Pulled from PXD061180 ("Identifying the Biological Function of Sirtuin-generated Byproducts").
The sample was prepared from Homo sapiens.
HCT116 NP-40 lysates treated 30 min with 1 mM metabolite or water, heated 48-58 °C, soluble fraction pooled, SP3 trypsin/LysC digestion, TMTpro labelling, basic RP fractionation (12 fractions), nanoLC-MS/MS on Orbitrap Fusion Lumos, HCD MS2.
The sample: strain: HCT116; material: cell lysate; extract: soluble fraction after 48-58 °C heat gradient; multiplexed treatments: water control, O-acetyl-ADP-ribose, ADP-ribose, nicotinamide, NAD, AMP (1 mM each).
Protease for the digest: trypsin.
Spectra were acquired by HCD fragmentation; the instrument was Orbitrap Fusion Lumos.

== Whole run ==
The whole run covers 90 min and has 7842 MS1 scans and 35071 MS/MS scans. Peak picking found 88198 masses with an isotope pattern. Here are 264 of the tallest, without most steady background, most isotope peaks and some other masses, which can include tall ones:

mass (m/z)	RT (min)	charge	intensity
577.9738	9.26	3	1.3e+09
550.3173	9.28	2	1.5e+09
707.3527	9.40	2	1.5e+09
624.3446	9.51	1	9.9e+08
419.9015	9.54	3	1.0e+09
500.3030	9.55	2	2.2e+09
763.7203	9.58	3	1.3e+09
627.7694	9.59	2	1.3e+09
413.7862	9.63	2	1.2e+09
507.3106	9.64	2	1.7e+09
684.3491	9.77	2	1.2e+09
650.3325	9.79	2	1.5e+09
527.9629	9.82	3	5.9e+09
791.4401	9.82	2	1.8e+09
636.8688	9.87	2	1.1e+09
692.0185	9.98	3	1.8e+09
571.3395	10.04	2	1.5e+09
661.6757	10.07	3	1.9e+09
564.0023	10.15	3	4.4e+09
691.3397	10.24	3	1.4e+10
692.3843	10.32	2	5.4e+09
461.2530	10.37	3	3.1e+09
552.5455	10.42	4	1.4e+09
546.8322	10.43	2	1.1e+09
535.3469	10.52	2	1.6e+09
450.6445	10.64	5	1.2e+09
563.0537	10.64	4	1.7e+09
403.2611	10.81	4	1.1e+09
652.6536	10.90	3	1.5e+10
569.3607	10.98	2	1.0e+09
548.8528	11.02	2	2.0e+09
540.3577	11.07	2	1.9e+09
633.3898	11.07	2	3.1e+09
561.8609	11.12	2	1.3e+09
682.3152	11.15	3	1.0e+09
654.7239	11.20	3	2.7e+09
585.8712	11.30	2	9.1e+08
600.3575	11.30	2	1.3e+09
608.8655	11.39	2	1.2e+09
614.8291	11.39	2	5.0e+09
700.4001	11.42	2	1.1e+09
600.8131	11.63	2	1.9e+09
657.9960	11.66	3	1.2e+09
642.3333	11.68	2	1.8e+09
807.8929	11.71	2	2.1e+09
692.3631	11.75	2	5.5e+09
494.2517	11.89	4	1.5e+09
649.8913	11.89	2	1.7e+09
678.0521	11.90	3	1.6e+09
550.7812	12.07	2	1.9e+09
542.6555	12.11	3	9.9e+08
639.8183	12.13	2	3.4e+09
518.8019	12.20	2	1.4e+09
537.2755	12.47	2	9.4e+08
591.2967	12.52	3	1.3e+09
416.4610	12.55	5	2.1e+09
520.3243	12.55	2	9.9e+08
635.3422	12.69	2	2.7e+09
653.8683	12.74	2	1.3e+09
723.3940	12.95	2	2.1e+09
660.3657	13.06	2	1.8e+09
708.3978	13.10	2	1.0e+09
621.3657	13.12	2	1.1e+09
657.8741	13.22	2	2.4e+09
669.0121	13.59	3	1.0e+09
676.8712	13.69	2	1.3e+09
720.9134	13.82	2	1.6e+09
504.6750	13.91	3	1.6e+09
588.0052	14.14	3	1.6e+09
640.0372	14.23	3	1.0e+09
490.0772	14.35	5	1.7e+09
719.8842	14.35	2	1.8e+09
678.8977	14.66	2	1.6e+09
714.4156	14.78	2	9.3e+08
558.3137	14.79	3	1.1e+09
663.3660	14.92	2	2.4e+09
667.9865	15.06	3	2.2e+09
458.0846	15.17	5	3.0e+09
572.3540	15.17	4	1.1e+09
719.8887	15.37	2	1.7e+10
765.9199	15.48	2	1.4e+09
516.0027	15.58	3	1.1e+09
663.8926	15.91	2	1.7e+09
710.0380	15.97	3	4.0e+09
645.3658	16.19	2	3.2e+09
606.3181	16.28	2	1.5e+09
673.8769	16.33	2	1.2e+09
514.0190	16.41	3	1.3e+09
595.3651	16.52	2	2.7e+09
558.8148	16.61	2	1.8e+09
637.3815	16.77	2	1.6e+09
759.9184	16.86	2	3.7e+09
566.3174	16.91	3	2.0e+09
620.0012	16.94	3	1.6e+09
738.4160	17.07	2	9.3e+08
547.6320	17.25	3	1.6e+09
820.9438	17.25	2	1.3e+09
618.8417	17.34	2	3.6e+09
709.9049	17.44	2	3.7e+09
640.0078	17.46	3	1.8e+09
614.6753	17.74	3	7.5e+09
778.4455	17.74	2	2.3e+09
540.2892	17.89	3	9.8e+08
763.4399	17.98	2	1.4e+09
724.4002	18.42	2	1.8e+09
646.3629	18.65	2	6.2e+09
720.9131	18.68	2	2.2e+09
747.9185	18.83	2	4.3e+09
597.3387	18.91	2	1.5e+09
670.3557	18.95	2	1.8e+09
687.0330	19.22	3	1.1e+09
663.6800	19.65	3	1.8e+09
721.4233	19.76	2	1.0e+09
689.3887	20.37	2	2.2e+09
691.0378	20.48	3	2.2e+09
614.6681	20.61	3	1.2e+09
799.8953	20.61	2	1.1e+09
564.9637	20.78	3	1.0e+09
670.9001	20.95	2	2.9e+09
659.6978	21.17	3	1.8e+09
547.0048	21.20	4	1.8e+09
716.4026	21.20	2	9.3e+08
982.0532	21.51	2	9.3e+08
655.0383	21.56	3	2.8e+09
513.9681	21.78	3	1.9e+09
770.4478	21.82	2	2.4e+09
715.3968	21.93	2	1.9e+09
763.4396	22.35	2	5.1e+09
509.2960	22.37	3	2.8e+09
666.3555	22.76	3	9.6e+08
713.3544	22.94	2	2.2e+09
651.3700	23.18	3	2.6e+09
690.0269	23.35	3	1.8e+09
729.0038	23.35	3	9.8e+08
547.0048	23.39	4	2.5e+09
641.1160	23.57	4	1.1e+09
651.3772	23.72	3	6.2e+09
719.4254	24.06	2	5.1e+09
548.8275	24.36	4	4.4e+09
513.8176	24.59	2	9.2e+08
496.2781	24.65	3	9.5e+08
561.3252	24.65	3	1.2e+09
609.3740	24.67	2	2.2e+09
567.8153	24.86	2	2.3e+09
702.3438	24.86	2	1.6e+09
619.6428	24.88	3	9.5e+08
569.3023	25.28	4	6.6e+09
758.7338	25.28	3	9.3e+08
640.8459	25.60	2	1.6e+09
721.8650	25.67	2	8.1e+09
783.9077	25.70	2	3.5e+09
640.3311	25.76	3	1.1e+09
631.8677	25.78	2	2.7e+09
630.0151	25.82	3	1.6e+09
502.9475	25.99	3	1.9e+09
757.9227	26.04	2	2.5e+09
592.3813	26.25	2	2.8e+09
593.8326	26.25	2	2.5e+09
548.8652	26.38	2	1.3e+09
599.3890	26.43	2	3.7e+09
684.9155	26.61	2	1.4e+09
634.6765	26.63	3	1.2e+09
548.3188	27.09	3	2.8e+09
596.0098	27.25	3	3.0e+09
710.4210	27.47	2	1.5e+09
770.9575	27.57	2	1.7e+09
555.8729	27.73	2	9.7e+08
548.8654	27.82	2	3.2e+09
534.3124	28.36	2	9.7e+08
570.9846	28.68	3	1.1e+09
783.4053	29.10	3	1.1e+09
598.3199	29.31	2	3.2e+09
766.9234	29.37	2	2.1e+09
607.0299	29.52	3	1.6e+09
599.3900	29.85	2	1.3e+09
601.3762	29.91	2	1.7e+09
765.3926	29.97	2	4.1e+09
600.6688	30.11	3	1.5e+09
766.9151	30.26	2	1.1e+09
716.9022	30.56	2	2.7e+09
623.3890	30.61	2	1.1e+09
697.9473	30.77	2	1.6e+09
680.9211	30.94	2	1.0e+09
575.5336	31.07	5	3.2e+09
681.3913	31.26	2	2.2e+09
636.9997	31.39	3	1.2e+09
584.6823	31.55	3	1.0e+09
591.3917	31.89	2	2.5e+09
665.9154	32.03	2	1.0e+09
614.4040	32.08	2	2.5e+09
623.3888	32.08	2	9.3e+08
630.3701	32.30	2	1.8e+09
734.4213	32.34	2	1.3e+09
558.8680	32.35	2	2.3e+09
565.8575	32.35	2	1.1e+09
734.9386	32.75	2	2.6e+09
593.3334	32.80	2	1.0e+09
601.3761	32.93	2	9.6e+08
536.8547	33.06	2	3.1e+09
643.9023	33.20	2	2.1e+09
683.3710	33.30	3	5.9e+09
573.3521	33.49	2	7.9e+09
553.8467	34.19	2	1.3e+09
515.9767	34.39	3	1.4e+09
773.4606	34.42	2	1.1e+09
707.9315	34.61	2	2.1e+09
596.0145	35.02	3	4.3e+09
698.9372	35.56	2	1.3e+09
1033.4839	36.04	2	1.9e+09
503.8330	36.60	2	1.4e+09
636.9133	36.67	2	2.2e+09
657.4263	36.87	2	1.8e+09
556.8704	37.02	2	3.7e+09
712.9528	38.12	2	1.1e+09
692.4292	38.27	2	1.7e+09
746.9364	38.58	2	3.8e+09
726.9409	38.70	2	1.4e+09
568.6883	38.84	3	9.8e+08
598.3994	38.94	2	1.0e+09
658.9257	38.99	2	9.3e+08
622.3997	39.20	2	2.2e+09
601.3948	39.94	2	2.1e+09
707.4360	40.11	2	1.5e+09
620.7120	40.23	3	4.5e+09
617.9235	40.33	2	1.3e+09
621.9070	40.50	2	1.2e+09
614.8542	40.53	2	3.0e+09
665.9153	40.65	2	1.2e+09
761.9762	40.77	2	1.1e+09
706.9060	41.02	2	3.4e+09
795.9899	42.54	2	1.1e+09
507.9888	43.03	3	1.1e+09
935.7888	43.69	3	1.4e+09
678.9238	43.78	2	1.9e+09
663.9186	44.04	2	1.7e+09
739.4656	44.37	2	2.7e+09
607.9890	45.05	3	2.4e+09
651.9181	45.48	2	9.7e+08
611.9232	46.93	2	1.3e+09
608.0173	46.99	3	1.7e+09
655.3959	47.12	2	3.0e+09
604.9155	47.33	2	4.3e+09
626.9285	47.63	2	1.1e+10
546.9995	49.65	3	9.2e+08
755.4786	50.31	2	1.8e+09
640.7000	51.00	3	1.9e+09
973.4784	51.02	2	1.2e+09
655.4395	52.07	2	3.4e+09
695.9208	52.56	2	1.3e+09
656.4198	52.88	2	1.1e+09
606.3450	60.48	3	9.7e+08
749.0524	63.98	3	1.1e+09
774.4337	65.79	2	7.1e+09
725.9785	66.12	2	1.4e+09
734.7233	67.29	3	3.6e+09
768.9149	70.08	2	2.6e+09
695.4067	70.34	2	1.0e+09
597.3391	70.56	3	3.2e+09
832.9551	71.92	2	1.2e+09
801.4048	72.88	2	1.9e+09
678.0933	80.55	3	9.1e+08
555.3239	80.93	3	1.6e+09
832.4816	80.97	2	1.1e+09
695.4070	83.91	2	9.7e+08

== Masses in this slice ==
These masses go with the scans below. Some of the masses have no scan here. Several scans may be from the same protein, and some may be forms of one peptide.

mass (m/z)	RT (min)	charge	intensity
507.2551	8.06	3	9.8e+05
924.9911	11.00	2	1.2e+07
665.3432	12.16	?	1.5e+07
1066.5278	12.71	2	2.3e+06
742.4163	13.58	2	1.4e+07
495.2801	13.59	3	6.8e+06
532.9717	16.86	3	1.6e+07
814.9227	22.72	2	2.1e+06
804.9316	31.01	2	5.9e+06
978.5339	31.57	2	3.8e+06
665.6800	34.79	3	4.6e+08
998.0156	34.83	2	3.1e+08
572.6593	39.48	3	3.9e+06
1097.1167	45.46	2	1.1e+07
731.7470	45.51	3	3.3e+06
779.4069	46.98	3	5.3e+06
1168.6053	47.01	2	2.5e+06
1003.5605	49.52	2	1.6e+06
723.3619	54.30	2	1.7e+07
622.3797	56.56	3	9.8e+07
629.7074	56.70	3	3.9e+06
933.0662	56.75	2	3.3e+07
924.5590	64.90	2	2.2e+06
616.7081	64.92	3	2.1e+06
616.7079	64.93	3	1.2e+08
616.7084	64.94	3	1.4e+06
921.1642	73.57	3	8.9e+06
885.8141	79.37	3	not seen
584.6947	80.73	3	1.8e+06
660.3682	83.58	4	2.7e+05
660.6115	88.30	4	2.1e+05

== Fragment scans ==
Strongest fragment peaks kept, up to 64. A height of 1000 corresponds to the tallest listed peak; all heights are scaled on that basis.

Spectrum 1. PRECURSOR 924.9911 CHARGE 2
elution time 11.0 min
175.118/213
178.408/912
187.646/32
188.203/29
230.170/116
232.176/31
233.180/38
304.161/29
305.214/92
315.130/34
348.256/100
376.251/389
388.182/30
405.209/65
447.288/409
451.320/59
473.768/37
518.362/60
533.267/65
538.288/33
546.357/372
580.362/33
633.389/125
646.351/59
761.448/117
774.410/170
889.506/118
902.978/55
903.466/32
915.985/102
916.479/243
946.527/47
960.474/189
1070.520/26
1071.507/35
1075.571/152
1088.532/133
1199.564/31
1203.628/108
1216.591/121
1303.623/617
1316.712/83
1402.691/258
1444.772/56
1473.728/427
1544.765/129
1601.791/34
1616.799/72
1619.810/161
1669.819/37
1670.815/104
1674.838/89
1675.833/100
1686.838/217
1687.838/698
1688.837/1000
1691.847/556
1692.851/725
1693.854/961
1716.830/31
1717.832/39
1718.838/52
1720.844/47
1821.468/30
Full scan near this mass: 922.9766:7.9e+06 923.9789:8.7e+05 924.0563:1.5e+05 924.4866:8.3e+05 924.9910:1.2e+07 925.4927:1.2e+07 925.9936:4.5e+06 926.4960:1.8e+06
Match: [+304.2071]-AAVSQQGEQLQTER
P(correct): 0.99
Annotated peaks: [(175.118, "y1"), (304.161, "y2"), (305.214, "tag ion"), (315.130, "int(QGE)"), (348.256, "a1"), (376.251, "b1"), (388.182, "y3-NH3"), (405.209, "y3"), (447.288, "b2"), (518.362, "a3"), (533.267, "y4"), (546.357, "b3"), (633.389, "b4"), (646.351, "y5"), (761.448, "b5"), (774.410, "y6"), (889.506, "b6"), (915.985, "prec-H2O++"), (916.479, "prec-NH3++"), (946.527, "b7"), (960.474, "y8"), (1070.520, "y9-H2O"), (1071.507, "y9-NH3"), (1075.571, "b8"), (1088.532, "y9"), (1199.564, "y10-NH3"), (1203.628, "b9"), (1216.591, "y10"), (1303.623, "y11"), (1316.712, "b10"), (1402.691, "y12"), (1444.772, "b11"), (1473.728, "y13")]

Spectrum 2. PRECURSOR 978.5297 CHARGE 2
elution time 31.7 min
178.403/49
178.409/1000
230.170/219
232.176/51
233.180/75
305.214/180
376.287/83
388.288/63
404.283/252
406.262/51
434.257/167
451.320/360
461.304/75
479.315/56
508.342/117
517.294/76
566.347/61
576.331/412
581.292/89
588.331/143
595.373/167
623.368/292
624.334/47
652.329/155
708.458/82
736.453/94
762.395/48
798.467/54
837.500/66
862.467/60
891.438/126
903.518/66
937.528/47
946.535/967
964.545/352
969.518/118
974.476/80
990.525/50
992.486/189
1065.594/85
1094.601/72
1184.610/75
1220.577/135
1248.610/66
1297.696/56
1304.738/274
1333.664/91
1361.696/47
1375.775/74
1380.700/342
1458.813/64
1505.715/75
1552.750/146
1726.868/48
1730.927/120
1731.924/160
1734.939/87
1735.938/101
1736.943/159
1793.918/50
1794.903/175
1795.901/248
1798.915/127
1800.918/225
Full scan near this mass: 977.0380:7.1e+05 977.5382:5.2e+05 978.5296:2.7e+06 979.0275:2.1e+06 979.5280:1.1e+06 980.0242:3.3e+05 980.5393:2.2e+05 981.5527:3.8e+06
Match: [+304.2071]-EM[+15.9949]APLQEELSGK[+304.2071]
P(correct): 0.99
Annotated peaks: [(305.214, "tag ion"), (406.262, "a1"), (434.257, "b1"), (451.320, "y1"), (508.342, "y2"), (517.294, "b2-CH4SO"), (581.292, "b2"), (588.331, "b3-CH4SO"), (595.373, "y3"), (624.334, "a3"), (652.329, "b3"), (708.458, "y4"), (798.467, "b5-CH4SO"), (837.500, "y5"), (862.467, "b5"), (946.535, "prec-CH4SO++"), (990.525, "b6"), (1094.601, "y7"), (1184.610, "b8-CH4SO"), (1248.610, "b8"), (1297.696, "b9-CH4SO"), (1304.738, "y9"), (1361.696, "b9"), (1375.775, "y10"), (1458.813, "y11-CH4SO")]

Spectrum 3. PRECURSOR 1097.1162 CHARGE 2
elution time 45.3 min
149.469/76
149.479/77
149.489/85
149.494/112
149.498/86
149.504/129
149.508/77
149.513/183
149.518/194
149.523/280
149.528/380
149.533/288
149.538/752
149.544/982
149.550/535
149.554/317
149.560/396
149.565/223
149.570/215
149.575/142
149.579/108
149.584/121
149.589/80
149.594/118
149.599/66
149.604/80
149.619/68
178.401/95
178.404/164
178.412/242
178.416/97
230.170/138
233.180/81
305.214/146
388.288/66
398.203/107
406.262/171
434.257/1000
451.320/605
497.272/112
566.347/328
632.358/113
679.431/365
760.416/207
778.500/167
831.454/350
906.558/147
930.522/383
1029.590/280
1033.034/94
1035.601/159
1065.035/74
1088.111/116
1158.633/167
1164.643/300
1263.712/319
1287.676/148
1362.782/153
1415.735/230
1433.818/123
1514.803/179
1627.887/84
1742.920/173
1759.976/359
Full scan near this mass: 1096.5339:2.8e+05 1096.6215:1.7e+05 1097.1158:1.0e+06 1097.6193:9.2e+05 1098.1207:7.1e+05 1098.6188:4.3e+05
Match: [+304.2071]-EPTQAVVEEQVLDK[+304.2071]
P(correct): 0.99
Annotated peaks: [(305.214, "tag ion"), (398.203, "int(PTQA)"), (406.262, "a1"), (434.257, "b1"), (451.320, "y1"), (497.272, "int(PTQAV)"), (566.347, "y2"), (632.358, "b3"), (679.431, "y3"), (760.416, "b4"), (778.500, "y4"), (831.454, "b5"), (906.558, "y5"), (930.522, "b6"), (1029.590, "b7"), (1035.601, "y6"), (1088.111, "prec-H2O++"), (1158.633, "b8"), (1164.643, "y7"), (1263.712, "y8"), (1287.676, "b9"), (1362.782, "y9"), (1415.735, "b10"), (1433.818, "y10"), (1514.803, "b11"), (1627.887, "b12"), (1742.920, "b13"), (1759.976, "y13")]

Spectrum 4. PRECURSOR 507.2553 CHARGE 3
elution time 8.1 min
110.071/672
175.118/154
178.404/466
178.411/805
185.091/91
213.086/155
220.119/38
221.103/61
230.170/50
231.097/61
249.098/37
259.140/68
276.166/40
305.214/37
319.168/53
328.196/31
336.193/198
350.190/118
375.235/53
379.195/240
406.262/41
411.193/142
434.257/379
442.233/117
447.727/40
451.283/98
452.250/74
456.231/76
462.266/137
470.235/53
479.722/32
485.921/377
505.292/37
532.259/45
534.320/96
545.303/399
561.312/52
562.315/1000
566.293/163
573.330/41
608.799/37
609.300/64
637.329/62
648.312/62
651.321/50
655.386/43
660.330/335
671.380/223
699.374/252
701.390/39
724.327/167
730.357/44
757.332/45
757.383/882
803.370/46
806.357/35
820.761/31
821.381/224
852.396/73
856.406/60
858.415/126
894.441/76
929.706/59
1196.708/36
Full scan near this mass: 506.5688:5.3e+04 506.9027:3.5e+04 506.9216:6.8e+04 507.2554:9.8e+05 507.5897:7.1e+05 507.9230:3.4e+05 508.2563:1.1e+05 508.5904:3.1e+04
Match: [+304.2071]-EQHPDM[+15.9949]SVTR
P(correct): 0.99
Annotated peaks: [(110.071, "H immonium"), (175.118, "y1"), (185.091, "int(PD-CO)"), (213.086, "int(PD)"), (259.140, "y2-NH3"), (276.166, "y2"), (305.214, "tag ion"), (350.190, "b3++"), (375.235, "y3"), (379.195, "y7-CH4SO++"), (406.262, "a1"), (411.193, "y7++"), (434.257, "b1"), (447.727, "y8-CH4SO++"), (456.231, "b5++"), (462.266, "y4"), (479.722, "y8++"), (485.921, "prec-CH4SO+++"), (534.320, "a2"), (545.303, "y5-CH4SO"), (562.315, "b2"), (609.300, "y5"), (660.330, "y6-CH4SO"), (671.380, "a3"), (699.374, "b3"), (724.327, "y6"), (757.383, "y7-CH4SO"), (803.370, "y7-H2O"), (821.381, "y7"), (894.441, "y8-CH4SO")]

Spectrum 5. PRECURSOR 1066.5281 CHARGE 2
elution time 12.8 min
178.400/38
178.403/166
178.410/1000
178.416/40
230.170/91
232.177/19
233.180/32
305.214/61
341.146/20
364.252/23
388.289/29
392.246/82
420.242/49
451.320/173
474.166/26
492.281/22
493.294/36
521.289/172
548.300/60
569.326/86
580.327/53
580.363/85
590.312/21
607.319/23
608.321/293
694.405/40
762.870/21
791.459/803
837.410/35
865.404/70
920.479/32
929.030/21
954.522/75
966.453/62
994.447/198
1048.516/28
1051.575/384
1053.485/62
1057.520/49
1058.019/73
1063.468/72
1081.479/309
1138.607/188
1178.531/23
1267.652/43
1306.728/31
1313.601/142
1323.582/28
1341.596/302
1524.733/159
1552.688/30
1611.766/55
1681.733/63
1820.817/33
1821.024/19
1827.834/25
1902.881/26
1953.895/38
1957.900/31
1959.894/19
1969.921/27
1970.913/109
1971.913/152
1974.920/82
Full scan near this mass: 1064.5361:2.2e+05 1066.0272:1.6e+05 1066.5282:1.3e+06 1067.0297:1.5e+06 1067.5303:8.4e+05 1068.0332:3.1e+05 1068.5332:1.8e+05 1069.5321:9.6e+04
Match: [+304.2071]-SESPC[+57.0215]ESPYPNEK[+304.2071]
P(correct): 0.99
Annotated peaks: [(305.214, "tag ion"), (341.146, "int(PNE)"), (364.252, "a1"), (392.246, "b1"), (451.320, "y1"), (474.166, "int(ESPC[+57.0215])"), (493.294, "a2"), (521.289, "b2"), (580.327, "a3"), (580.363, "y2"), (590.312, "b3-H2O"), (608.321, "b3"), (694.405, "y3"), (762.870, "y10++"), (791.459, "y4"), (837.410, "a5"), (865.404, "b5"), (954.522, "y5"), (966.453, "a6"), (994.447, "b6"), (1051.575, "y6"), (1053.485, "a7"), (1057.520, "prec-H2O++"), (1058.019, "prec-NH3++"), (1063.468, "b7-H2O"), (1081.479, "b7"), (1138.607, "y7"), (1178.531, "b8"), (1267.652, "y8"), (1313.601, "a9"), (1323.582, "b9-H2O"), (1341.596, "b9"), (1524.733, "y10"), (1552.688, "b11"), (1611.766, "y11"), (1681.733, "b12")]

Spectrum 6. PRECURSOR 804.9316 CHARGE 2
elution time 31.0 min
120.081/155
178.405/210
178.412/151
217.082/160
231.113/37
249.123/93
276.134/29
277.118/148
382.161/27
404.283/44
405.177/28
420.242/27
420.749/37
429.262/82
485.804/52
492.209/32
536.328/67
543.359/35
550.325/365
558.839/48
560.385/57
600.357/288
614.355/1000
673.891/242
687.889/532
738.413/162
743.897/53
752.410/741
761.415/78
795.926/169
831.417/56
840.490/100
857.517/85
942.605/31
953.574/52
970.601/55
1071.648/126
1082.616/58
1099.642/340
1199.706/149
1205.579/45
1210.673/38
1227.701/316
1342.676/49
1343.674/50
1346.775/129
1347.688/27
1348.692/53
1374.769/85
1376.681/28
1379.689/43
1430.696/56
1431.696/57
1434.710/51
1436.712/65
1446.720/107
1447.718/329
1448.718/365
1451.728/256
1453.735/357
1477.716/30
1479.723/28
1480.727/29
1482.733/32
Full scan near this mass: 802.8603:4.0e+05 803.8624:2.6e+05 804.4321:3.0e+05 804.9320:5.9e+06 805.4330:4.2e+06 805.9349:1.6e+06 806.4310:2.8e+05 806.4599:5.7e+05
Match: [+304.2071]-VRPAELEQFES
P(correct): 0.99
Annotated peaks: [(120.081, "F immonium"), (217.082, "y2-H2O"), (249.123, "int(FE-CO)"), (276.134, "int(QF)"), (277.118, "int(FE)"), (382.161, "y3"), (404.283, "b1"), (405.177, "int(EQF)"), (420.749, "b5-NH3++"), (429.262, "b5++"), (485.804, "b6++"), (492.209, "y4-H2O"), (543.359, "b2-NH3"), (550.325, "b7++"), (560.385, "b2"), (614.355, "b8++"), (687.889, "b9++"), (743.897, "b10-NH3++"), (752.410, "b10++"), (795.926, "prec-H2O++"), (840.490, "b5-NH3"), (857.517, "b5"), (942.605, "a6"), (953.574, "b6-NH3"), (970.601, "b6"), (1071.648, "a7"), (1082.616, "b7-NH3"), (1099.642, "b7"), (1199.706, "a8"), (1205.579, "y10"), (1210.673, "b8-NH3"), (1227.701, "b8"), (1346.775, "a9"), (1374.769, "b9")]

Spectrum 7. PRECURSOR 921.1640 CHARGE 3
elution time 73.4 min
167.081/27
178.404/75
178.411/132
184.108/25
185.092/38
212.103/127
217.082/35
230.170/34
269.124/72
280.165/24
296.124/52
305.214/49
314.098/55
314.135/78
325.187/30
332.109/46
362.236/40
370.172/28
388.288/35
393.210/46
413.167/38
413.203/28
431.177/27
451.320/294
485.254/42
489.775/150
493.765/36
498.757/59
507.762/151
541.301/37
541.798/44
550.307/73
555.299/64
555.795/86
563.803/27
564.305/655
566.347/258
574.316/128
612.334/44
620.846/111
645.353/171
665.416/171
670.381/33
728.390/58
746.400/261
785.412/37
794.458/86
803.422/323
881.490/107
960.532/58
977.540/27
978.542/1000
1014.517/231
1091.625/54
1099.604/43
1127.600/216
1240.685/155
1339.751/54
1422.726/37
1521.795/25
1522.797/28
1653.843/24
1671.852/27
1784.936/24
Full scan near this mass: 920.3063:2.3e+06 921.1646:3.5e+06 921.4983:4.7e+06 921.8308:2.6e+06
Match: [+304.2071]-GPDATGPNILVDDTLPSEVDK[+304.2071]
P(correct): 0.99
Annotated peaks: [(167.081, "int(PS-H2O)"), (184.108, "int(PN-CO)"), (185.092, "int(PS)"), (212.103, "int(PN)"), (217.082, "int(DT)"), (269.124, "int(GPN)"), (296.124, "int(PSE-H2O)"), (305.214, "tag ion"), (314.098, "int(DDT-H2O)"), (314.135, "int(PSE)"), (325.187, "int(PNI)"), (332.109, "int(DDT)"), (362.236, "b1"), (370.172, "int(TGPN)"), (413.203, "int(PSEV)"), (431.177, "int(VDDT)"), (451.320, "y1"), (489.775, "y6++"), (566.347, "y2"), (574.316, "b3"), (645.353, "b4"), (665.416, "y3"), (728.390, "b5-H2O"), (746.400, "b5"), (785.412, "b6-H2O"), (794.458, "y4"), (803.422, "b6"), (881.490, "y5"), (960.532, "y6-H2O"), (978.542, "y6"), (1014.517, "b8"), (1091.625, "y7"), (1099.604, "a9"), (1127.600, "b9"), (1240.685, "b10"), (1339.751, "b11"), (1422.726, "y10"), (1521.795, "y11"), (1522.797, "y11 M+1")]

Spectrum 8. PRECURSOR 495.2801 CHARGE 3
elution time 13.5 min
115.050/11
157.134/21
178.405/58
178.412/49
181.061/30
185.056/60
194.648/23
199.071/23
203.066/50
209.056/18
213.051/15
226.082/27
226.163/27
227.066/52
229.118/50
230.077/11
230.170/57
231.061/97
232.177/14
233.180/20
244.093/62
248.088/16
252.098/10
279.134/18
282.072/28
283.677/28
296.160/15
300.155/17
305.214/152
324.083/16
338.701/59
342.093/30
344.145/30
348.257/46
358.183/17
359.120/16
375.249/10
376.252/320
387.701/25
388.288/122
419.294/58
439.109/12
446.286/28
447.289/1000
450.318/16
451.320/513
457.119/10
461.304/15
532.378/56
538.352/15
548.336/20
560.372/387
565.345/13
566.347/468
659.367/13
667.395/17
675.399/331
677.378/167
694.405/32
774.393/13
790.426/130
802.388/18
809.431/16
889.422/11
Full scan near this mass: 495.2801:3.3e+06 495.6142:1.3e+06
Match: [+304.2071]-AALDDQDK[+304.2071]
P(correct): 0.99
Annotated peaks: [(203.066, "int(DD-CO)"), (226.163, "y1++"), (229.118, "int(LD)"), (231.061, "int(DD)"), (244.093, "int(DQ)"), (283.677, "y2++"), (300.155, "int(ALD)"), (305.214, "tag ion"), (338.701, "y3-H2O++"), (344.145, "int(LDD)"), (348.257, "a1"), (359.120, "int(DDQ)"), (376.252, "b1"), (419.294, "a2"), (447.289, "b2"), (451.320, "y1"), (532.378, "a3"), (548.336, "y2-H2O"), (560.372, "b3"), (566.347, "y2"), (675.399, "b4"), (677.378, "y3-NH3"), (694.405, "y3"), (790.426, "b5"), (809.431, "y4")]

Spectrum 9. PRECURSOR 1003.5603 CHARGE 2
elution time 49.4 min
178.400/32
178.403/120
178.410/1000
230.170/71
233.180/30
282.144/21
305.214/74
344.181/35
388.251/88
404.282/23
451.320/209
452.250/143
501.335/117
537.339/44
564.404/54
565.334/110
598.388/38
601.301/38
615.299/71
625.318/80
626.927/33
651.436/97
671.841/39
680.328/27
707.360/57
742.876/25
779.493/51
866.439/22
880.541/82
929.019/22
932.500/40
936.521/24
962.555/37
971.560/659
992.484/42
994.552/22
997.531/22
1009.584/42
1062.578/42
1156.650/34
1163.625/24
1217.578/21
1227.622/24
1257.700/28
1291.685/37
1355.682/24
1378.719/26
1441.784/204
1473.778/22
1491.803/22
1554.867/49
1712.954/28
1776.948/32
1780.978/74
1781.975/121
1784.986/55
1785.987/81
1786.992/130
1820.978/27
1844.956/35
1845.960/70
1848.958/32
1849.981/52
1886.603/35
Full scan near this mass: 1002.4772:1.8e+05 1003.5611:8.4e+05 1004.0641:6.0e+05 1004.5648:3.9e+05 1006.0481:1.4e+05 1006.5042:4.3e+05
Match: [+304.2071]-M[+15.9949]LPSTFETQSLK[+304.2071]
P(correct): 0.99
Annotated peaks: [(305.214, "tag ion"), (451.320, "y1"), (452.250, "b1"), (501.335, "b2-CH4SO"), (537.339, "a2"), (564.404, "y2"), (565.334, "b2"), (598.388, "b3-CH4SO"), (651.436, "y3"), (779.493, "y4"), (880.541, "y5"), (971.560, "prec-CH4SO++"), (994.552, "prec-H2O++"), (997.531, "b6"), (1009.584, "y6"), (1062.578, "b7-CH4SO"), (1156.650, "y7"), (1163.625, "b8-CH4SO"), (1227.622, "b8"), (1257.700, "y8"), (1291.685, "b9-CH4SO"), (1355.682, "b9"), (1378.719, "b10-CH4SO"), (1441.784, "y10"), (1491.803, "b11-CH4SO"), (1554.867, "y11")]

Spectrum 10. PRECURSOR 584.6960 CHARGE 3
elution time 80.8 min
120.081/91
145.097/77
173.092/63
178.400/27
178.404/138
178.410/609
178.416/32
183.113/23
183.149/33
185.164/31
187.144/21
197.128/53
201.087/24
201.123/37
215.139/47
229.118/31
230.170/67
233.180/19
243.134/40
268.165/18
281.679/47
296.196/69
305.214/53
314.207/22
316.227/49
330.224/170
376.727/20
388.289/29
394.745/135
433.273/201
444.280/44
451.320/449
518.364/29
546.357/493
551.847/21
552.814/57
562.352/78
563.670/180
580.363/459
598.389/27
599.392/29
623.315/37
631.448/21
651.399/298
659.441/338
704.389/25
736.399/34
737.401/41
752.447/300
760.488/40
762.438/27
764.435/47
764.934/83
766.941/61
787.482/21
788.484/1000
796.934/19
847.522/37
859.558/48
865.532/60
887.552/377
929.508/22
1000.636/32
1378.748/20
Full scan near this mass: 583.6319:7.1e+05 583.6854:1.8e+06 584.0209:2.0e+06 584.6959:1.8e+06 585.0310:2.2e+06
Match: [+304.2071]-QLIEVLTAEK[+304.2071]
P(correct): 0.99
Annotated peaks: [(145.097, "int(TA-CO)"), (173.092, "int(TA)"), (187.144, "int(LT-CO)"), (197.128, "int(LT-H2O)"), (201.087, "int(AE)"), (201.123, "int(EV-CO)"), (215.139, "int(LT)"), (229.118, "int(EV)"), (243.134, "int(IE)"), (281.679, "y2-H2O++"), (296.196, "int(VLT-H2O)"), (305.214, "tag ion"), (314.207, "int(VLT)"), (376.727, "y4++"), (433.273, "b1"), (451.320, "y1"), (518.364, "a2"), (546.357, "b2"), (562.352, "y2-H2O"), (580.363, "y2"), (631.448, "a3"), (651.399, "y3"), (659.441, "b3"), (752.447, "y4"), (760.488, "a4"), (788.484, "b4"), (847.522, "y5-H2O"), (859.558, "a5"), (865.532, "y5"), (887.552, "b5"), (1000.636, "b6")]

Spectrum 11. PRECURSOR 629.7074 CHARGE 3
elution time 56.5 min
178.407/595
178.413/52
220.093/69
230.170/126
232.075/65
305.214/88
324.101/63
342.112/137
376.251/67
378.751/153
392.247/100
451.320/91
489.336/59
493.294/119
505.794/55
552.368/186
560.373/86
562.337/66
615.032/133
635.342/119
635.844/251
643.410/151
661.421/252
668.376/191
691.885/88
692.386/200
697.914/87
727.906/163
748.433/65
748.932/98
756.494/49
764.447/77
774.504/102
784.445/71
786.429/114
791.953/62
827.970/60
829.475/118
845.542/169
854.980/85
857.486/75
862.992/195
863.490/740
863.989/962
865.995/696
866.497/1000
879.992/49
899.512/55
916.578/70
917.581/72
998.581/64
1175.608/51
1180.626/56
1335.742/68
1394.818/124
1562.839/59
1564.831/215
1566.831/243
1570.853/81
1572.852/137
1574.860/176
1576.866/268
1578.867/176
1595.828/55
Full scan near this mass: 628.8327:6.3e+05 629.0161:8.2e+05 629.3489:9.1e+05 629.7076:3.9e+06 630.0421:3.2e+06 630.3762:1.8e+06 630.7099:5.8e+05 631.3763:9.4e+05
Match: [+304.2071]-STPVTVVLPDTK[+304.2071] with a sodium ion in place of a proton (+21.982 Da) (unlocalised)
P(correct): 0.40
Annotated peaks: [(305.214, "tag ion"), (392.247, "b1"), (451.320, "y1"), (493.294, "b2"), (552.368, "y2"), (697.914, "y10++"), (748.433, "y11++"), (748.932, "y11++ M+1"), (786.429, "y4"), (899.512, "y5"), (998.581, "y6"), (1335.742, "b10"), (1394.818, "y10")]

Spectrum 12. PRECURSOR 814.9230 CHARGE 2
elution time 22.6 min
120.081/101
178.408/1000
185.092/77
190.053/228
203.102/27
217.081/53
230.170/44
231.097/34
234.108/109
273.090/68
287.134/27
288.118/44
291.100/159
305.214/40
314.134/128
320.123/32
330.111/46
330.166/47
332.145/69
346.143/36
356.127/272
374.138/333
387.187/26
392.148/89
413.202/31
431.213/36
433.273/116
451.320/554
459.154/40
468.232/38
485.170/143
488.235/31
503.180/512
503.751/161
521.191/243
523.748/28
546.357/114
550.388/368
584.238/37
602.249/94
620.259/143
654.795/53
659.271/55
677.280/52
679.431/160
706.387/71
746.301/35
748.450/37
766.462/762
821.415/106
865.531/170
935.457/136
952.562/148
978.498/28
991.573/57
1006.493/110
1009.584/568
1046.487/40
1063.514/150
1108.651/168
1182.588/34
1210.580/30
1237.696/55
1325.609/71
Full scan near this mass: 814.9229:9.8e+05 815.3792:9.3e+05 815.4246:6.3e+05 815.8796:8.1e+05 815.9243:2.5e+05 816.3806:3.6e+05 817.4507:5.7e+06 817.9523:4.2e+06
Match: [+42.0106]-M[+15.9949]TTEVGSVSEVK[+304.2071]
P(correct): 0.99
Annotated peaks: [(185.092, "int(TT-H2O)"), (190.053, "b1"), (203.102, "int(TT)"), (217.081, "int(SE)"), (231.097, "int(TE)"), (273.090, "b2-H2O"), (291.100, "b2"), (305.214, "tag ion"), (314.134, "int(TTE-H2O)"), (330.166, "int(TEV)"), (332.145, "int(TTE)"), (374.138, "b3-H2O"), (387.187, "int(TEVG)"), (392.148, "b3"), (431.213, "int(TTEV)"), (451.320, "y1"), (503.180, "b4-H2O"), (521.191, "b4"), (550.388, "y2"), (602.249, "b5-H2O"), (620.259, "b5"), (659.271, "b6-H2O"), (677.280, "b6"), (679.431, "y3"), (746.301, "b7-H2O"), (748.450, "y4-H2O"), (766.462, "y4"), (865.531, "y5"), (952.562, "y6"), (991.573, "y7-H2O"), (1009.584, "y7"), (1108.651, "y8"), (1237.696, "y9")]

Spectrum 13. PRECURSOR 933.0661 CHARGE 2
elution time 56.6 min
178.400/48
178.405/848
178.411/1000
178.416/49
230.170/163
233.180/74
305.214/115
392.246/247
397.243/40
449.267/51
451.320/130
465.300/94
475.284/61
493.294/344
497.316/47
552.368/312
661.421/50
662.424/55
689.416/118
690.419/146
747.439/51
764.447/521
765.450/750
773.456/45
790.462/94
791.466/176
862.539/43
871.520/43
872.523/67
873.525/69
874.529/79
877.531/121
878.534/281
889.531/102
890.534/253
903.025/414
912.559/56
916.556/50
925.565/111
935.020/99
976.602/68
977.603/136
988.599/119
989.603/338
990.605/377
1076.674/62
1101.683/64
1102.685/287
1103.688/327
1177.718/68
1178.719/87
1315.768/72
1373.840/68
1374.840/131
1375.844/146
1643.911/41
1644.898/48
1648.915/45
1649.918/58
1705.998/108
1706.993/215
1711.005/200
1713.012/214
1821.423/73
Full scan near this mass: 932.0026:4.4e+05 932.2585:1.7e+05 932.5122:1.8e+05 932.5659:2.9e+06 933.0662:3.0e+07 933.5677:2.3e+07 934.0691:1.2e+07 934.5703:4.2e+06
Match: [+304.2071]-STPVTVVLPDTK[+304.2071]
P(correct): 0.99
Annotated peaks: [(305.214, "tag ion"), (392.246, "b1"), (397.243, "int(PVTV)"), (451.320, "y1"), (465.300, "a2"), (475.284, "b2-H2O"), (493.294, "b2"), (552.368, "y2"), (661.421, "a4"), (689.416, "b4"), (764.447, "y4"), (790.462, "b5"), (871.520, "b6-H2O"), (877.531, "y5"), (889.531, "b6"), (976.602, "y6"), (988.599, "b7"), (1101.683, "b8")]

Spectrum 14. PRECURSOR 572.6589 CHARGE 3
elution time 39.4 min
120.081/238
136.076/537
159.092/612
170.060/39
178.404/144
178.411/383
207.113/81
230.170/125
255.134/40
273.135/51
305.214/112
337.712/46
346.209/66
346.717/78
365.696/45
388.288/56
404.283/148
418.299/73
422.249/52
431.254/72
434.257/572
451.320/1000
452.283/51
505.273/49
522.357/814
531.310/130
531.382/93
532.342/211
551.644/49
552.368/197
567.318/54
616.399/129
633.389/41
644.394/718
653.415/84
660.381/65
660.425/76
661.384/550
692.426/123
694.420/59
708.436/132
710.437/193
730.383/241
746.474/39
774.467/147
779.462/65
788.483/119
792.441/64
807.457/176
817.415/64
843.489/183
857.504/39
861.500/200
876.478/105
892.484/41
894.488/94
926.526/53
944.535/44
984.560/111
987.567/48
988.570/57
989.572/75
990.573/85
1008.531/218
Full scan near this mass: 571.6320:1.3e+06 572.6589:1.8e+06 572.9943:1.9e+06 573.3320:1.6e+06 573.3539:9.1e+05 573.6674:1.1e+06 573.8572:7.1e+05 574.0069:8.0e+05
Match: [+304.2071]-EPLYSNWAK[+304.2071]
P(correct): 0.99
Annotated peaks: [(136.076, "Y immonium"), (159.092, "W immonium"), (305.214, "tag ion"), (346.209, "y3-NH3++"), (434.257, "b1"), (451.320, "y1"), (522.357, "y2"), (531.310, "b2"), (616.399, "a3"), (644.394, "b3"), (708.436, "y3"), (779.462, "a4"), (807.457, "b4"), (876.478, "b5-H2O"), (892.484, "y5-NH3"), (894.488, "b5"), (1008.531, "b6")]

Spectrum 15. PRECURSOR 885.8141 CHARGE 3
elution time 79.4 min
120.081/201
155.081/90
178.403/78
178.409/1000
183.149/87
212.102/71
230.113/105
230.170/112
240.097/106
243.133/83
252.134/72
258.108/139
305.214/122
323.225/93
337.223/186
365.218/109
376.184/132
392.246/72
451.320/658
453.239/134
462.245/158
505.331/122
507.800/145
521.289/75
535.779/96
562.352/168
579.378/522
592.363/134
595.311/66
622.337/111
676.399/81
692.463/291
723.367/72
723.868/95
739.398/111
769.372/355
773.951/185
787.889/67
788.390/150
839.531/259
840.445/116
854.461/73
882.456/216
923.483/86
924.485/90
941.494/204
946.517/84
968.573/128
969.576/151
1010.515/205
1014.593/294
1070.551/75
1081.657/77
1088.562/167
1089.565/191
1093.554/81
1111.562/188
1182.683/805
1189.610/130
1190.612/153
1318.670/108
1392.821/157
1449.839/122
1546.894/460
Match: [+304.2071]-SISM[+15.9949]TTFTQQEIEFLQK[+304.2071]
P(correct): 0.99
Annotated peaks: [(120.081, "F immonium"), (305.214, "tag ion"), (392.246, "b1"), (451.320, "y1"), (505.331, "b2"), (562.352, "y2-NH3"), (579.378, "y2"), (592.363, "b3"), (692.463, "y3"), (739.398, "b4"), (839.531, "y4"), (840.445, "b5"), (923.483, "b6-H2O"), (924.485, "b6-H2O M+1"), (941.494, "b6"), (968.573, "y5"), (969.576, "y5 M+1"), (1070.551, "b7-H2O"), (1081.657, "y6"), (1088.562, "b7"), (1089.565, "b7 M+1"), (1189.610, "b8"), (1190.612, "b8 M+1")]

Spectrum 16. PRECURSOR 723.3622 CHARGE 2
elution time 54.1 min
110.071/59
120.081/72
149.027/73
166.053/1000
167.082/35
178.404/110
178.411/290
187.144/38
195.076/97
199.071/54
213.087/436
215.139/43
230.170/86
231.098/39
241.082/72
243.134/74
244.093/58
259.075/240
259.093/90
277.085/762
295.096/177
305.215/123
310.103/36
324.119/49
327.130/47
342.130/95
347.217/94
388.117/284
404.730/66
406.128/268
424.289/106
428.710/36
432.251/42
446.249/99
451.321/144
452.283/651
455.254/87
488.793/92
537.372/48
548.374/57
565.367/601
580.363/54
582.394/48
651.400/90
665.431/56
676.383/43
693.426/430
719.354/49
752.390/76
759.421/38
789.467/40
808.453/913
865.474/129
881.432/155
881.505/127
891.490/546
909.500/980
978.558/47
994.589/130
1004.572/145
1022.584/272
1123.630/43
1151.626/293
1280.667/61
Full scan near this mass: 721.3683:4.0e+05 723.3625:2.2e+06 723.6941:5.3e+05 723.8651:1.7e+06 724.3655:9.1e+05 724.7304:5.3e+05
Match: [+304.2071]-FLQDTIEEM[+15.9949]
P(correct): 0.99
Annotated peaks: [(120.081, "F immonium"), (166.053, "y1"), (187.144, "int(TI-CO)"), (215.139, "int(TI)"), (231.098, "y2-CH4SO"), (241.082, "int(EE-H2O)"), (243.134, "int(IE)"), (244.093, "int(QD)"), (259.093, "int(EE)"), (277.085, "y2-H2O"), (295.096, "y2"), (305.215, "tag ion"), (406.128, "y3-H2O"), (424.289, "a1"), (452.283, "b1"), (537.372, "a2"), (565.367, "b2"), (665.431, "a3"), (693.426, "b3"), (808.453, "b4"), (881.505, "a5"), (891.490, "b5-H2O"), (909.500, "b5"), (994.589, "a6"), (1004.572, "b6-H2O"), (1022.584, "b6"), (1123.630, "a7"), (1151.626, "b7"), (1280.667, "b8")]

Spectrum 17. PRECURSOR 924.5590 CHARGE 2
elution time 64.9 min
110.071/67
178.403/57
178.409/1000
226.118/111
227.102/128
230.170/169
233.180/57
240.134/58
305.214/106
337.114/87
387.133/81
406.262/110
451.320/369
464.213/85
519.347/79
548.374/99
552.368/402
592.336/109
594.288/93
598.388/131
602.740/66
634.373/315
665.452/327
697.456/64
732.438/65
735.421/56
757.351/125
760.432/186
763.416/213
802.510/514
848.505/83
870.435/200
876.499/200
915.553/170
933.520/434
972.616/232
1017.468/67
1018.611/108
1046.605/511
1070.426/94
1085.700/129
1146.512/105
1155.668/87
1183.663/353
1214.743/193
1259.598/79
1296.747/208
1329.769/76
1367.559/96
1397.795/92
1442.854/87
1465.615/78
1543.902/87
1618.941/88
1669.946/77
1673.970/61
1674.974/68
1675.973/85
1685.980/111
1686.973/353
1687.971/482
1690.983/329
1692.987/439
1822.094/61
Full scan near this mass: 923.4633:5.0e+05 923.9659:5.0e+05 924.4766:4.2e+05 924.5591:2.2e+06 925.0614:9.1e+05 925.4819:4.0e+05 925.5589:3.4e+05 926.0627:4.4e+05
Match: [+304.2071]-TLDELGIHLTK[+304.2071]
P(correct): 0.99
Annotated peaks: [(110.071, "H immonium"), (305.214, "tag ion"), (406.262, "b1"), (451.320, "y1"), (519.347, "b2"), (552.368, "y2"), (592.336, "b8++"), (634.373, "b3"), (665.452, "y3"), (735.421, "a4"), (763.416, "b4"), (802.510, "y4"), (848.505, "a5"), (876.499, "b5"), (915.553, "prec-H2O++"), (933.520, "b6"), (972.616, "y6"), (1018.611, "a7"), (1046.605, "b7"), (1085.700, "y7"), (1155.668, "a8"), (1183.663, "b8"), (1214.743, "y8"), (1296.747, "b9"), (1329.769, "y9"), (1397.795, "b10"), (1442.854, "y10")]

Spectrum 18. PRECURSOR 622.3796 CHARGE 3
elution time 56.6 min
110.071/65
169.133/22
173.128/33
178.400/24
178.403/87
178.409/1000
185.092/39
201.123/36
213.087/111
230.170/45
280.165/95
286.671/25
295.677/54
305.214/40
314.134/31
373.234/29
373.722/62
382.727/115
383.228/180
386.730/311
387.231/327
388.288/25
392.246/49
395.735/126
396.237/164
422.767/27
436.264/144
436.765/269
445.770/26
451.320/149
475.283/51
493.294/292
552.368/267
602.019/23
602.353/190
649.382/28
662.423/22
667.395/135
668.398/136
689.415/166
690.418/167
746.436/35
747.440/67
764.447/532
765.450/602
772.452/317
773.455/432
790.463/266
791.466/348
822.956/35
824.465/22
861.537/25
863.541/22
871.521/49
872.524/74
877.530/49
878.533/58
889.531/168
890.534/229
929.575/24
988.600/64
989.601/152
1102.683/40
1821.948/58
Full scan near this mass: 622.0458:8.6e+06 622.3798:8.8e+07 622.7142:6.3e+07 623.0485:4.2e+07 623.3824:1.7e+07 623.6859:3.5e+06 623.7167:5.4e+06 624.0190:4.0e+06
Same neutral mass as scan 13, at another charge and at about the same time. Shared peaks include scan 13's b4, b5, b6, b7, y1, y2, y4 and y5.
Match: [+304.2071]-STPVTVVLPDTK[+304.2071]
P(correct): 0.99
Annotated peaks: [(305.214, "tag ion"), (314.134, "int(PDT)"), (373.722, "y4-H2O++"), (382.727, "y4++"), (392.246, "b1"), (451.320, "y1"), (475.283, "b2-H2O"), (493.294, "b2"), (552.368, "y2"), (649.382, "y3-H2O"), (667.395, "y3"), (689.415, "b4"), (746.436, "y4-H2O"), (764.447, "y4"), (772.452, "b5-H2O"), (790.463, "b5"), (861.537, "a6"), (871.521, "b6-H2O"), (877.530, "y5"), (889.531, "b6"), (988.600, "b7")]

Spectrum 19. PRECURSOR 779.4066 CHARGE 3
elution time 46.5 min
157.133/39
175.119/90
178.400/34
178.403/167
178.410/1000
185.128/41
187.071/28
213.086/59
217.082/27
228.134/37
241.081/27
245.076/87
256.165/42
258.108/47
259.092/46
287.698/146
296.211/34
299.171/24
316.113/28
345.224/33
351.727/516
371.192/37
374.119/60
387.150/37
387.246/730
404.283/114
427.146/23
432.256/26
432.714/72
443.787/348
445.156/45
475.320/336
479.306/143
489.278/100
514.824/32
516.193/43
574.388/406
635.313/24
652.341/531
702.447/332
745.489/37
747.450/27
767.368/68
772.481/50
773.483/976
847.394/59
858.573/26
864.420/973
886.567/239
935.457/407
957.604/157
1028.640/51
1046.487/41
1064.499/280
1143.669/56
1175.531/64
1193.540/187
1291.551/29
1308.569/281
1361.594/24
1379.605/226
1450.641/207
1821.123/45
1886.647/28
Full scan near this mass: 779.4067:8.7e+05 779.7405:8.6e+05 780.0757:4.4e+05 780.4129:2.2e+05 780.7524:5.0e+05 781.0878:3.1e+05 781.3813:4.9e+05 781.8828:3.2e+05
Match: [+304.2071]-VAVQAIAADEEAPDYGSGIR
P(correct): 0.99
Annotated peaks: [(157.133, "int(AI-CO)"), (175.119, "y1"), (185.128, "int(AI)"), (187.071, "int(AD)"), (213.086, "int(PD)"), (217.082, "int(DE-CO)"), (228.134, "int(VQ)"), (241.081, "int(EE-H2O)"), (245.076, "int(DE)"), (256.165, "int(AIA)"), (258.108, "int(AAD)"), (259.092, "int(EE)"), (299.171, "int(AVQ)"), (316.113, "int(ADE)"), (345.224, "y3"), (371.192, "int(IAAD)"), (374.119, "int(DEE)"), (387.150, "int(AADE)"), (404.283, "b1"), (432.256, "y4"), (432.714, "y8++"), (445.156, "int(ADEE)"), (475.320, "b2"), (489.278, "y5"), (574.388, "b3"), (635.313, "y6-NH3"), (652.341, "y6"), (702.447, "b4"), (745.489, "a5"), (767.368, "y7"), (773.483, "b5"), (847.394, "y8-NH3"), (858.573, "a6"), (864.420, "y8"), (886.567, "b6"), (935.457, "y9"), (957.604, "b7"), (1028.640, "b8"), (1046.487, "y10-H2O"), (1064.499, "y10"), (1143.669, "b9"), (1175.531, "y11-H2O"), (1193.540, "y11"), (1291.551, "y12-NH3"), (1308.569, "y12"), (1361.594, "y13-H2O"), (1379.605, "y13"), (1450.641, "y14")]

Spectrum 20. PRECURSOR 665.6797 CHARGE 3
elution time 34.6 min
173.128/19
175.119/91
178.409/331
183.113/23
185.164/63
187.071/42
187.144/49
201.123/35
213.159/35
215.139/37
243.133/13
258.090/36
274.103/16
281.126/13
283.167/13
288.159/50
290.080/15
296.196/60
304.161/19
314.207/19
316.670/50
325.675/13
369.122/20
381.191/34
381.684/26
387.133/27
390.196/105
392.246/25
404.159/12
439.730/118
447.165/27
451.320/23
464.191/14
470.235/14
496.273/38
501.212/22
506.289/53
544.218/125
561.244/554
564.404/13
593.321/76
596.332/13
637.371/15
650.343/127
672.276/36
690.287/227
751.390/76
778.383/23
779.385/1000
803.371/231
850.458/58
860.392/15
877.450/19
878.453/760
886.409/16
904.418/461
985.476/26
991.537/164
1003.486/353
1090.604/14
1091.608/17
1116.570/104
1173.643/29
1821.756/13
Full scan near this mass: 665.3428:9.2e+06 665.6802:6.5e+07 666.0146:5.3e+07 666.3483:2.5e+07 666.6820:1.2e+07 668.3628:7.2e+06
Match: [+304.2071]-SNSGEVIVTLEPC[+57.0215]ER as its M+1 isotope
P(correct): 0.99
Annotated peaks: [(173.128, "int(VT-CO)"), (175.119, "y1"), (183.113, "int(VT-H2O)"), (185.164, "int(VI-CO)"), (187.071, "int(GE)"), (187.144, "int(TL-CO)"), (201.123, "int(VT)"), (213.159, "int(VI)"), (215.139, "int(TL)"), (243.133, "int(LE)"), (258.090, "int(PC[+57.0215])"), (274.103, "int(SGE)"), (281.126, "y4++"), (290.080, "int(C[+57.0215]E)"), (296.196, "int(IVT-H2O)"), (304.161, "y2"), (314.207, "int(IVT)"), (369.122, "int(EPC[+57.0215]-H2O)"), (387.133, "int(EPC[+57.0215])"), (392.246, "b1"), (447.165, "y3-NH3"), (464.191, "y3"), (506.289, "b2"), (544.218, "y4-NH3"), (561.244, "y4"), (593.321, "b3"), (650.343, "b4"), (672.276, "y5-H2O"), (690.287, "y5"), (751.390, "a5"), (779.385, "b5"), (803.371, "y6"), (850.458, "a6"), (878.453, "b6"), (886.409, "y7-H2O"), (904.418, "y7"), (985.476, "y8-H2O"), (991.537, "b7"), (1003.486, "y8"), (1090.604, "b8"), (1091.608, "b8 M+1"), (1116.570, "y9"), (1173.643, "b9-H2O")]

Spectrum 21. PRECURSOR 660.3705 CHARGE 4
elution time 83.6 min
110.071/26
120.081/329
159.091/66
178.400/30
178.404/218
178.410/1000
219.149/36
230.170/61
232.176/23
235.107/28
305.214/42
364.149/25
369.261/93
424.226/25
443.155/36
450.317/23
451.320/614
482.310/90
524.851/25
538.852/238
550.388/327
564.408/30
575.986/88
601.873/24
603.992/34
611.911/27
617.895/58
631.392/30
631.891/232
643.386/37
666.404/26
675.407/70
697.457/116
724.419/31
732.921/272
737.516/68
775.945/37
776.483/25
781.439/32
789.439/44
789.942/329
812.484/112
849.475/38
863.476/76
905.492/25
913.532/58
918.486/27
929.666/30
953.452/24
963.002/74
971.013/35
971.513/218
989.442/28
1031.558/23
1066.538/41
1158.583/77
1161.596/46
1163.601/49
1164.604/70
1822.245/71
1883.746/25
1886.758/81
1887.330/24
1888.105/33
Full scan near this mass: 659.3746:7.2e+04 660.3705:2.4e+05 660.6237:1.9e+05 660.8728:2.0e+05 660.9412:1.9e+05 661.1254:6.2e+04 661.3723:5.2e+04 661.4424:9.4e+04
Match: [+304.2071]-K[+304.2071]PELWSDNFTDFVK[+304.2071]
P(correct): 0.99
Annotated peaks: [(120.081, "F immonium"), (159.091, "W immonium"), (305.214, "tag ion"), (364.149, "int(FTD)"), (369.261, "b1++"), (451.320, "y1"), (482.310, "b3++"), (538.852, "b4++"), (550.388, "y2"), (631.891, "b5++"), (666.404, "b6-H2O++"), (675.407, "b6++"), (697.457, "y3"), (732.921, "b7++"), (737.516, "b1"), (789.942, "b8++"), (812.484, "y4"), (863.476, "b9++"), (905.492, "b10-NH3++"), (913.532, "y5"), (963.002, "b11-NH3++"), (971.513, "b11++")]

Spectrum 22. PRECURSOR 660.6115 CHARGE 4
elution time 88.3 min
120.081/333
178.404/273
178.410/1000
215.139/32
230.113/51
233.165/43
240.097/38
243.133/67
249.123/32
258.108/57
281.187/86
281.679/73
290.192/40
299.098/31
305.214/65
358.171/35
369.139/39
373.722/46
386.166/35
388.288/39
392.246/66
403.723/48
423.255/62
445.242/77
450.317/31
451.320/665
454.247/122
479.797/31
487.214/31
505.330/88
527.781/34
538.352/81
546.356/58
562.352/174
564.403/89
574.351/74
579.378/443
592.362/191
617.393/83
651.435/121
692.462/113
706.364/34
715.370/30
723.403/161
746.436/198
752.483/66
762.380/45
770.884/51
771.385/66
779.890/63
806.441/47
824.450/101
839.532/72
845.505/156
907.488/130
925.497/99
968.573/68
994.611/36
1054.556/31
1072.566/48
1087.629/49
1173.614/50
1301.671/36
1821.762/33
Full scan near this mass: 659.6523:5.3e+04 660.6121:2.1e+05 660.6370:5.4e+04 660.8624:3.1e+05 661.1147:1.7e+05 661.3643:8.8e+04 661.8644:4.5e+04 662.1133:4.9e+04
Relative to scan 15, this peptide measures about 16.00 Da lighter. Shared peaks include scan 15's b1, b2, b3, y1, y2, y3, y4 and y5. Shifted by that mass: that scan's b4 to 723.403, b5 to 824.450, b6 to 925.497, b7 to 1072.566, b8 to 1173.614.
Match: [+304.2071]-SISMTTFTQQEIEFLQK[+304.2071]
P(correct): 0.99
Annotated peaks: [(120.081, "F immonium"), (215.139, "int(EI-CO)"), (230.113, "int(TQ)"), (240.097, "int(QE-H2O)"), (243.133, "int(EI)"), (249.123, "int(TF)"), (258.108, "int(QE)"), (281.679, "y2-NH3++"), (290.192, "y2++"), (305.214, "tag ion"), (358.171, "int(TQQ)"), (386.166, "int(QQE)"), (392.246, "b1"), (451.320, "y1"), (487.214, "int(TQQE)"), (505.330, "b2"), (562.352, "y2-NH3"), (574.351, "b3-H2O"), (579.378, "y2"), (592.362, "b3"), (692.462, "y3"), (723.403, "b4"), (806.441, "b5-H2O"), (824.450, "b5"), (839.532, "y4"), (907.488, "b6-H2O"), (925.497, "b6"), (968.573, "y5"), (1054.556, "b7-H2O"), (1072.566, "b7"), (1173.614, "b8"), (1301.671, "b9")]

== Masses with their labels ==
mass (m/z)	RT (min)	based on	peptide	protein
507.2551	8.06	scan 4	[+304.2071]-EQHPDM[+15.9949]SVTR	EPB41L2
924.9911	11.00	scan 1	[+304.2071]-AAVSQQGEQLQTER	FYCO1
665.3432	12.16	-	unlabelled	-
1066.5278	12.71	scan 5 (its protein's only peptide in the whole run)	[+304.2071]-SESPC[+57.0215]ESPYPNEK[+304.2071]	THOC2 (rests on one peptide)
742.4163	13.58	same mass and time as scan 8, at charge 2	[+304.2071]-AALDDQDK[+304.2071]	FYCO1
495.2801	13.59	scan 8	[+304.2071]-AALDDQDK[+304.2071]	FYCO1
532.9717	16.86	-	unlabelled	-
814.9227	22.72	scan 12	[+42.0106]-M[+15.9949]TTEVGSVSEVK[+304.2071]	EPB41L2
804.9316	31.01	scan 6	[+304.2071]-VRPAELEQFES	EPB41L2
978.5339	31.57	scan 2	[+304.2071]-EM[+15.9949]APLQEELSGK[+304.2071]	FYCO1
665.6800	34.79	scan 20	[+304.2071]-SNSGEVIVTLEPC[+57.0215]ER as its M+1 isotope	KIF1B
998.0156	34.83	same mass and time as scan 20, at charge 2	[+304.2071]-SNSGEVIVTLEPC[+57.0215]ER as its M+1 isotope	KIF1B
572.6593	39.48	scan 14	[+304.2071]-EPLYSNWAK[+304.2071]	KIF1B
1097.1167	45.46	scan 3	[+304.2071]-EPTQAVVEEQVLDK[+304.2071]	EPB41L2
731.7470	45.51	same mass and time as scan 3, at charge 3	[+304.2071]-EPTQAVVEEQVLDK[+304.2071]	EPB41L2
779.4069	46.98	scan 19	[+304.2071]-VAVQAIAADEEAPDYGSGIR	KIF1B
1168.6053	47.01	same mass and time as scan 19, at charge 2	[+304.2071]-VAVQAIAADEEAPDYGSGIR	KIF1B
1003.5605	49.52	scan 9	[+304.2071]-M[+15.9949]LPSTFETQSLK[+304.2071]	LETM1
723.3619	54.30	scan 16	[+304.2071]-FLQDTIEEM[+15.9949]	LETM1
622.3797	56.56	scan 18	[+304.2071]-STPVTVVLPDTK[+304.2071]	EFTUD2
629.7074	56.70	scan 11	[+304.2071]-STPVTVVLPDTK[+304.2071] + a sodium ion in place of a proton (+21.982 Da) (site open) (only a guess)	EFTUD2, if the peptide is right
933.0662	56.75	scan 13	[+304.2071]-STPVTVVLPDTK[+304.2071]	EFTUD2
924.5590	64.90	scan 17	[+304.2071]-TLDELGIHLTK[+304.2071]	EFTUD2
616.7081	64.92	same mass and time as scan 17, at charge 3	[+304.2071]-TLDELGIHLTK[+304.2071]	EFTUD2
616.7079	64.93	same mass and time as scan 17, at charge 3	[+304.2071]-TLDELGIHLTK[+304.2071]	EFTUD2
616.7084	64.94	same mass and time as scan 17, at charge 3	[+304.2071]-TLDELGIHLTK[+304.2071]	EFTUD2
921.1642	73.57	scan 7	[+304.2071]-GPDATGPNILVDDTLPSEVDK[+304.2071]	EFTUD2
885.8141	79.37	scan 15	[+304.2071]-SISM[+15.9949]TTFTQQEIEFLQK[+304.2071]	AGFG1
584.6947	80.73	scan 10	[+304.2071]-QLIEVLTAEK[+304.2071]	FYCO1
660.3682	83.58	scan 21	[+304.2071]-K[+304.2071]PELWSDNFTDFVK[+304.2071]	STK4
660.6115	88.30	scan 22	[+304.2071]-SISMTTFTQQEIEFLQK[+304.2071]	AGFG1

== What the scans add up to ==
- Scans 1, 2, 8 and 10: 4 peptides of FYVE and coiled-coil domain-containing protein 1 (FYCO1, Q9BQS8). These scans cover residues 265-278, 451-462, 742-751 and 801-808 of its 1478 residues.
- Scans 3, 4, 6 and 12: 4 peptides of Band 4.1-like protein 2 (EPB41L2, O43491). These scans cover residues 1-12, 101-114, 459-469 and 981-990 of its 1005 residues.
- Scans 7, 13, 17 and 18: 3 peptides of 116 kDa U5 small nuclear ribonucleoprotein component (EFTUD2, Q15029). These scans cover residues 183-194, 395-405 and 736-756 of its 972 residues. Scan 11 may belong here too.
- Scans 9 and 16: 2 peptides of Mitochondrial proton/calcium exchanger protein (LETM1, O95202). These scans cover residues 235-246 and 263-271 of its 739 residues.
- Scans 14, 19 and 20: 3 peptides of Kinesin-like protein KIF1B (KIF1B, O60333). These scans cover residues 588-602, 1008-1027 and 1712-1720 of its 1816 residues.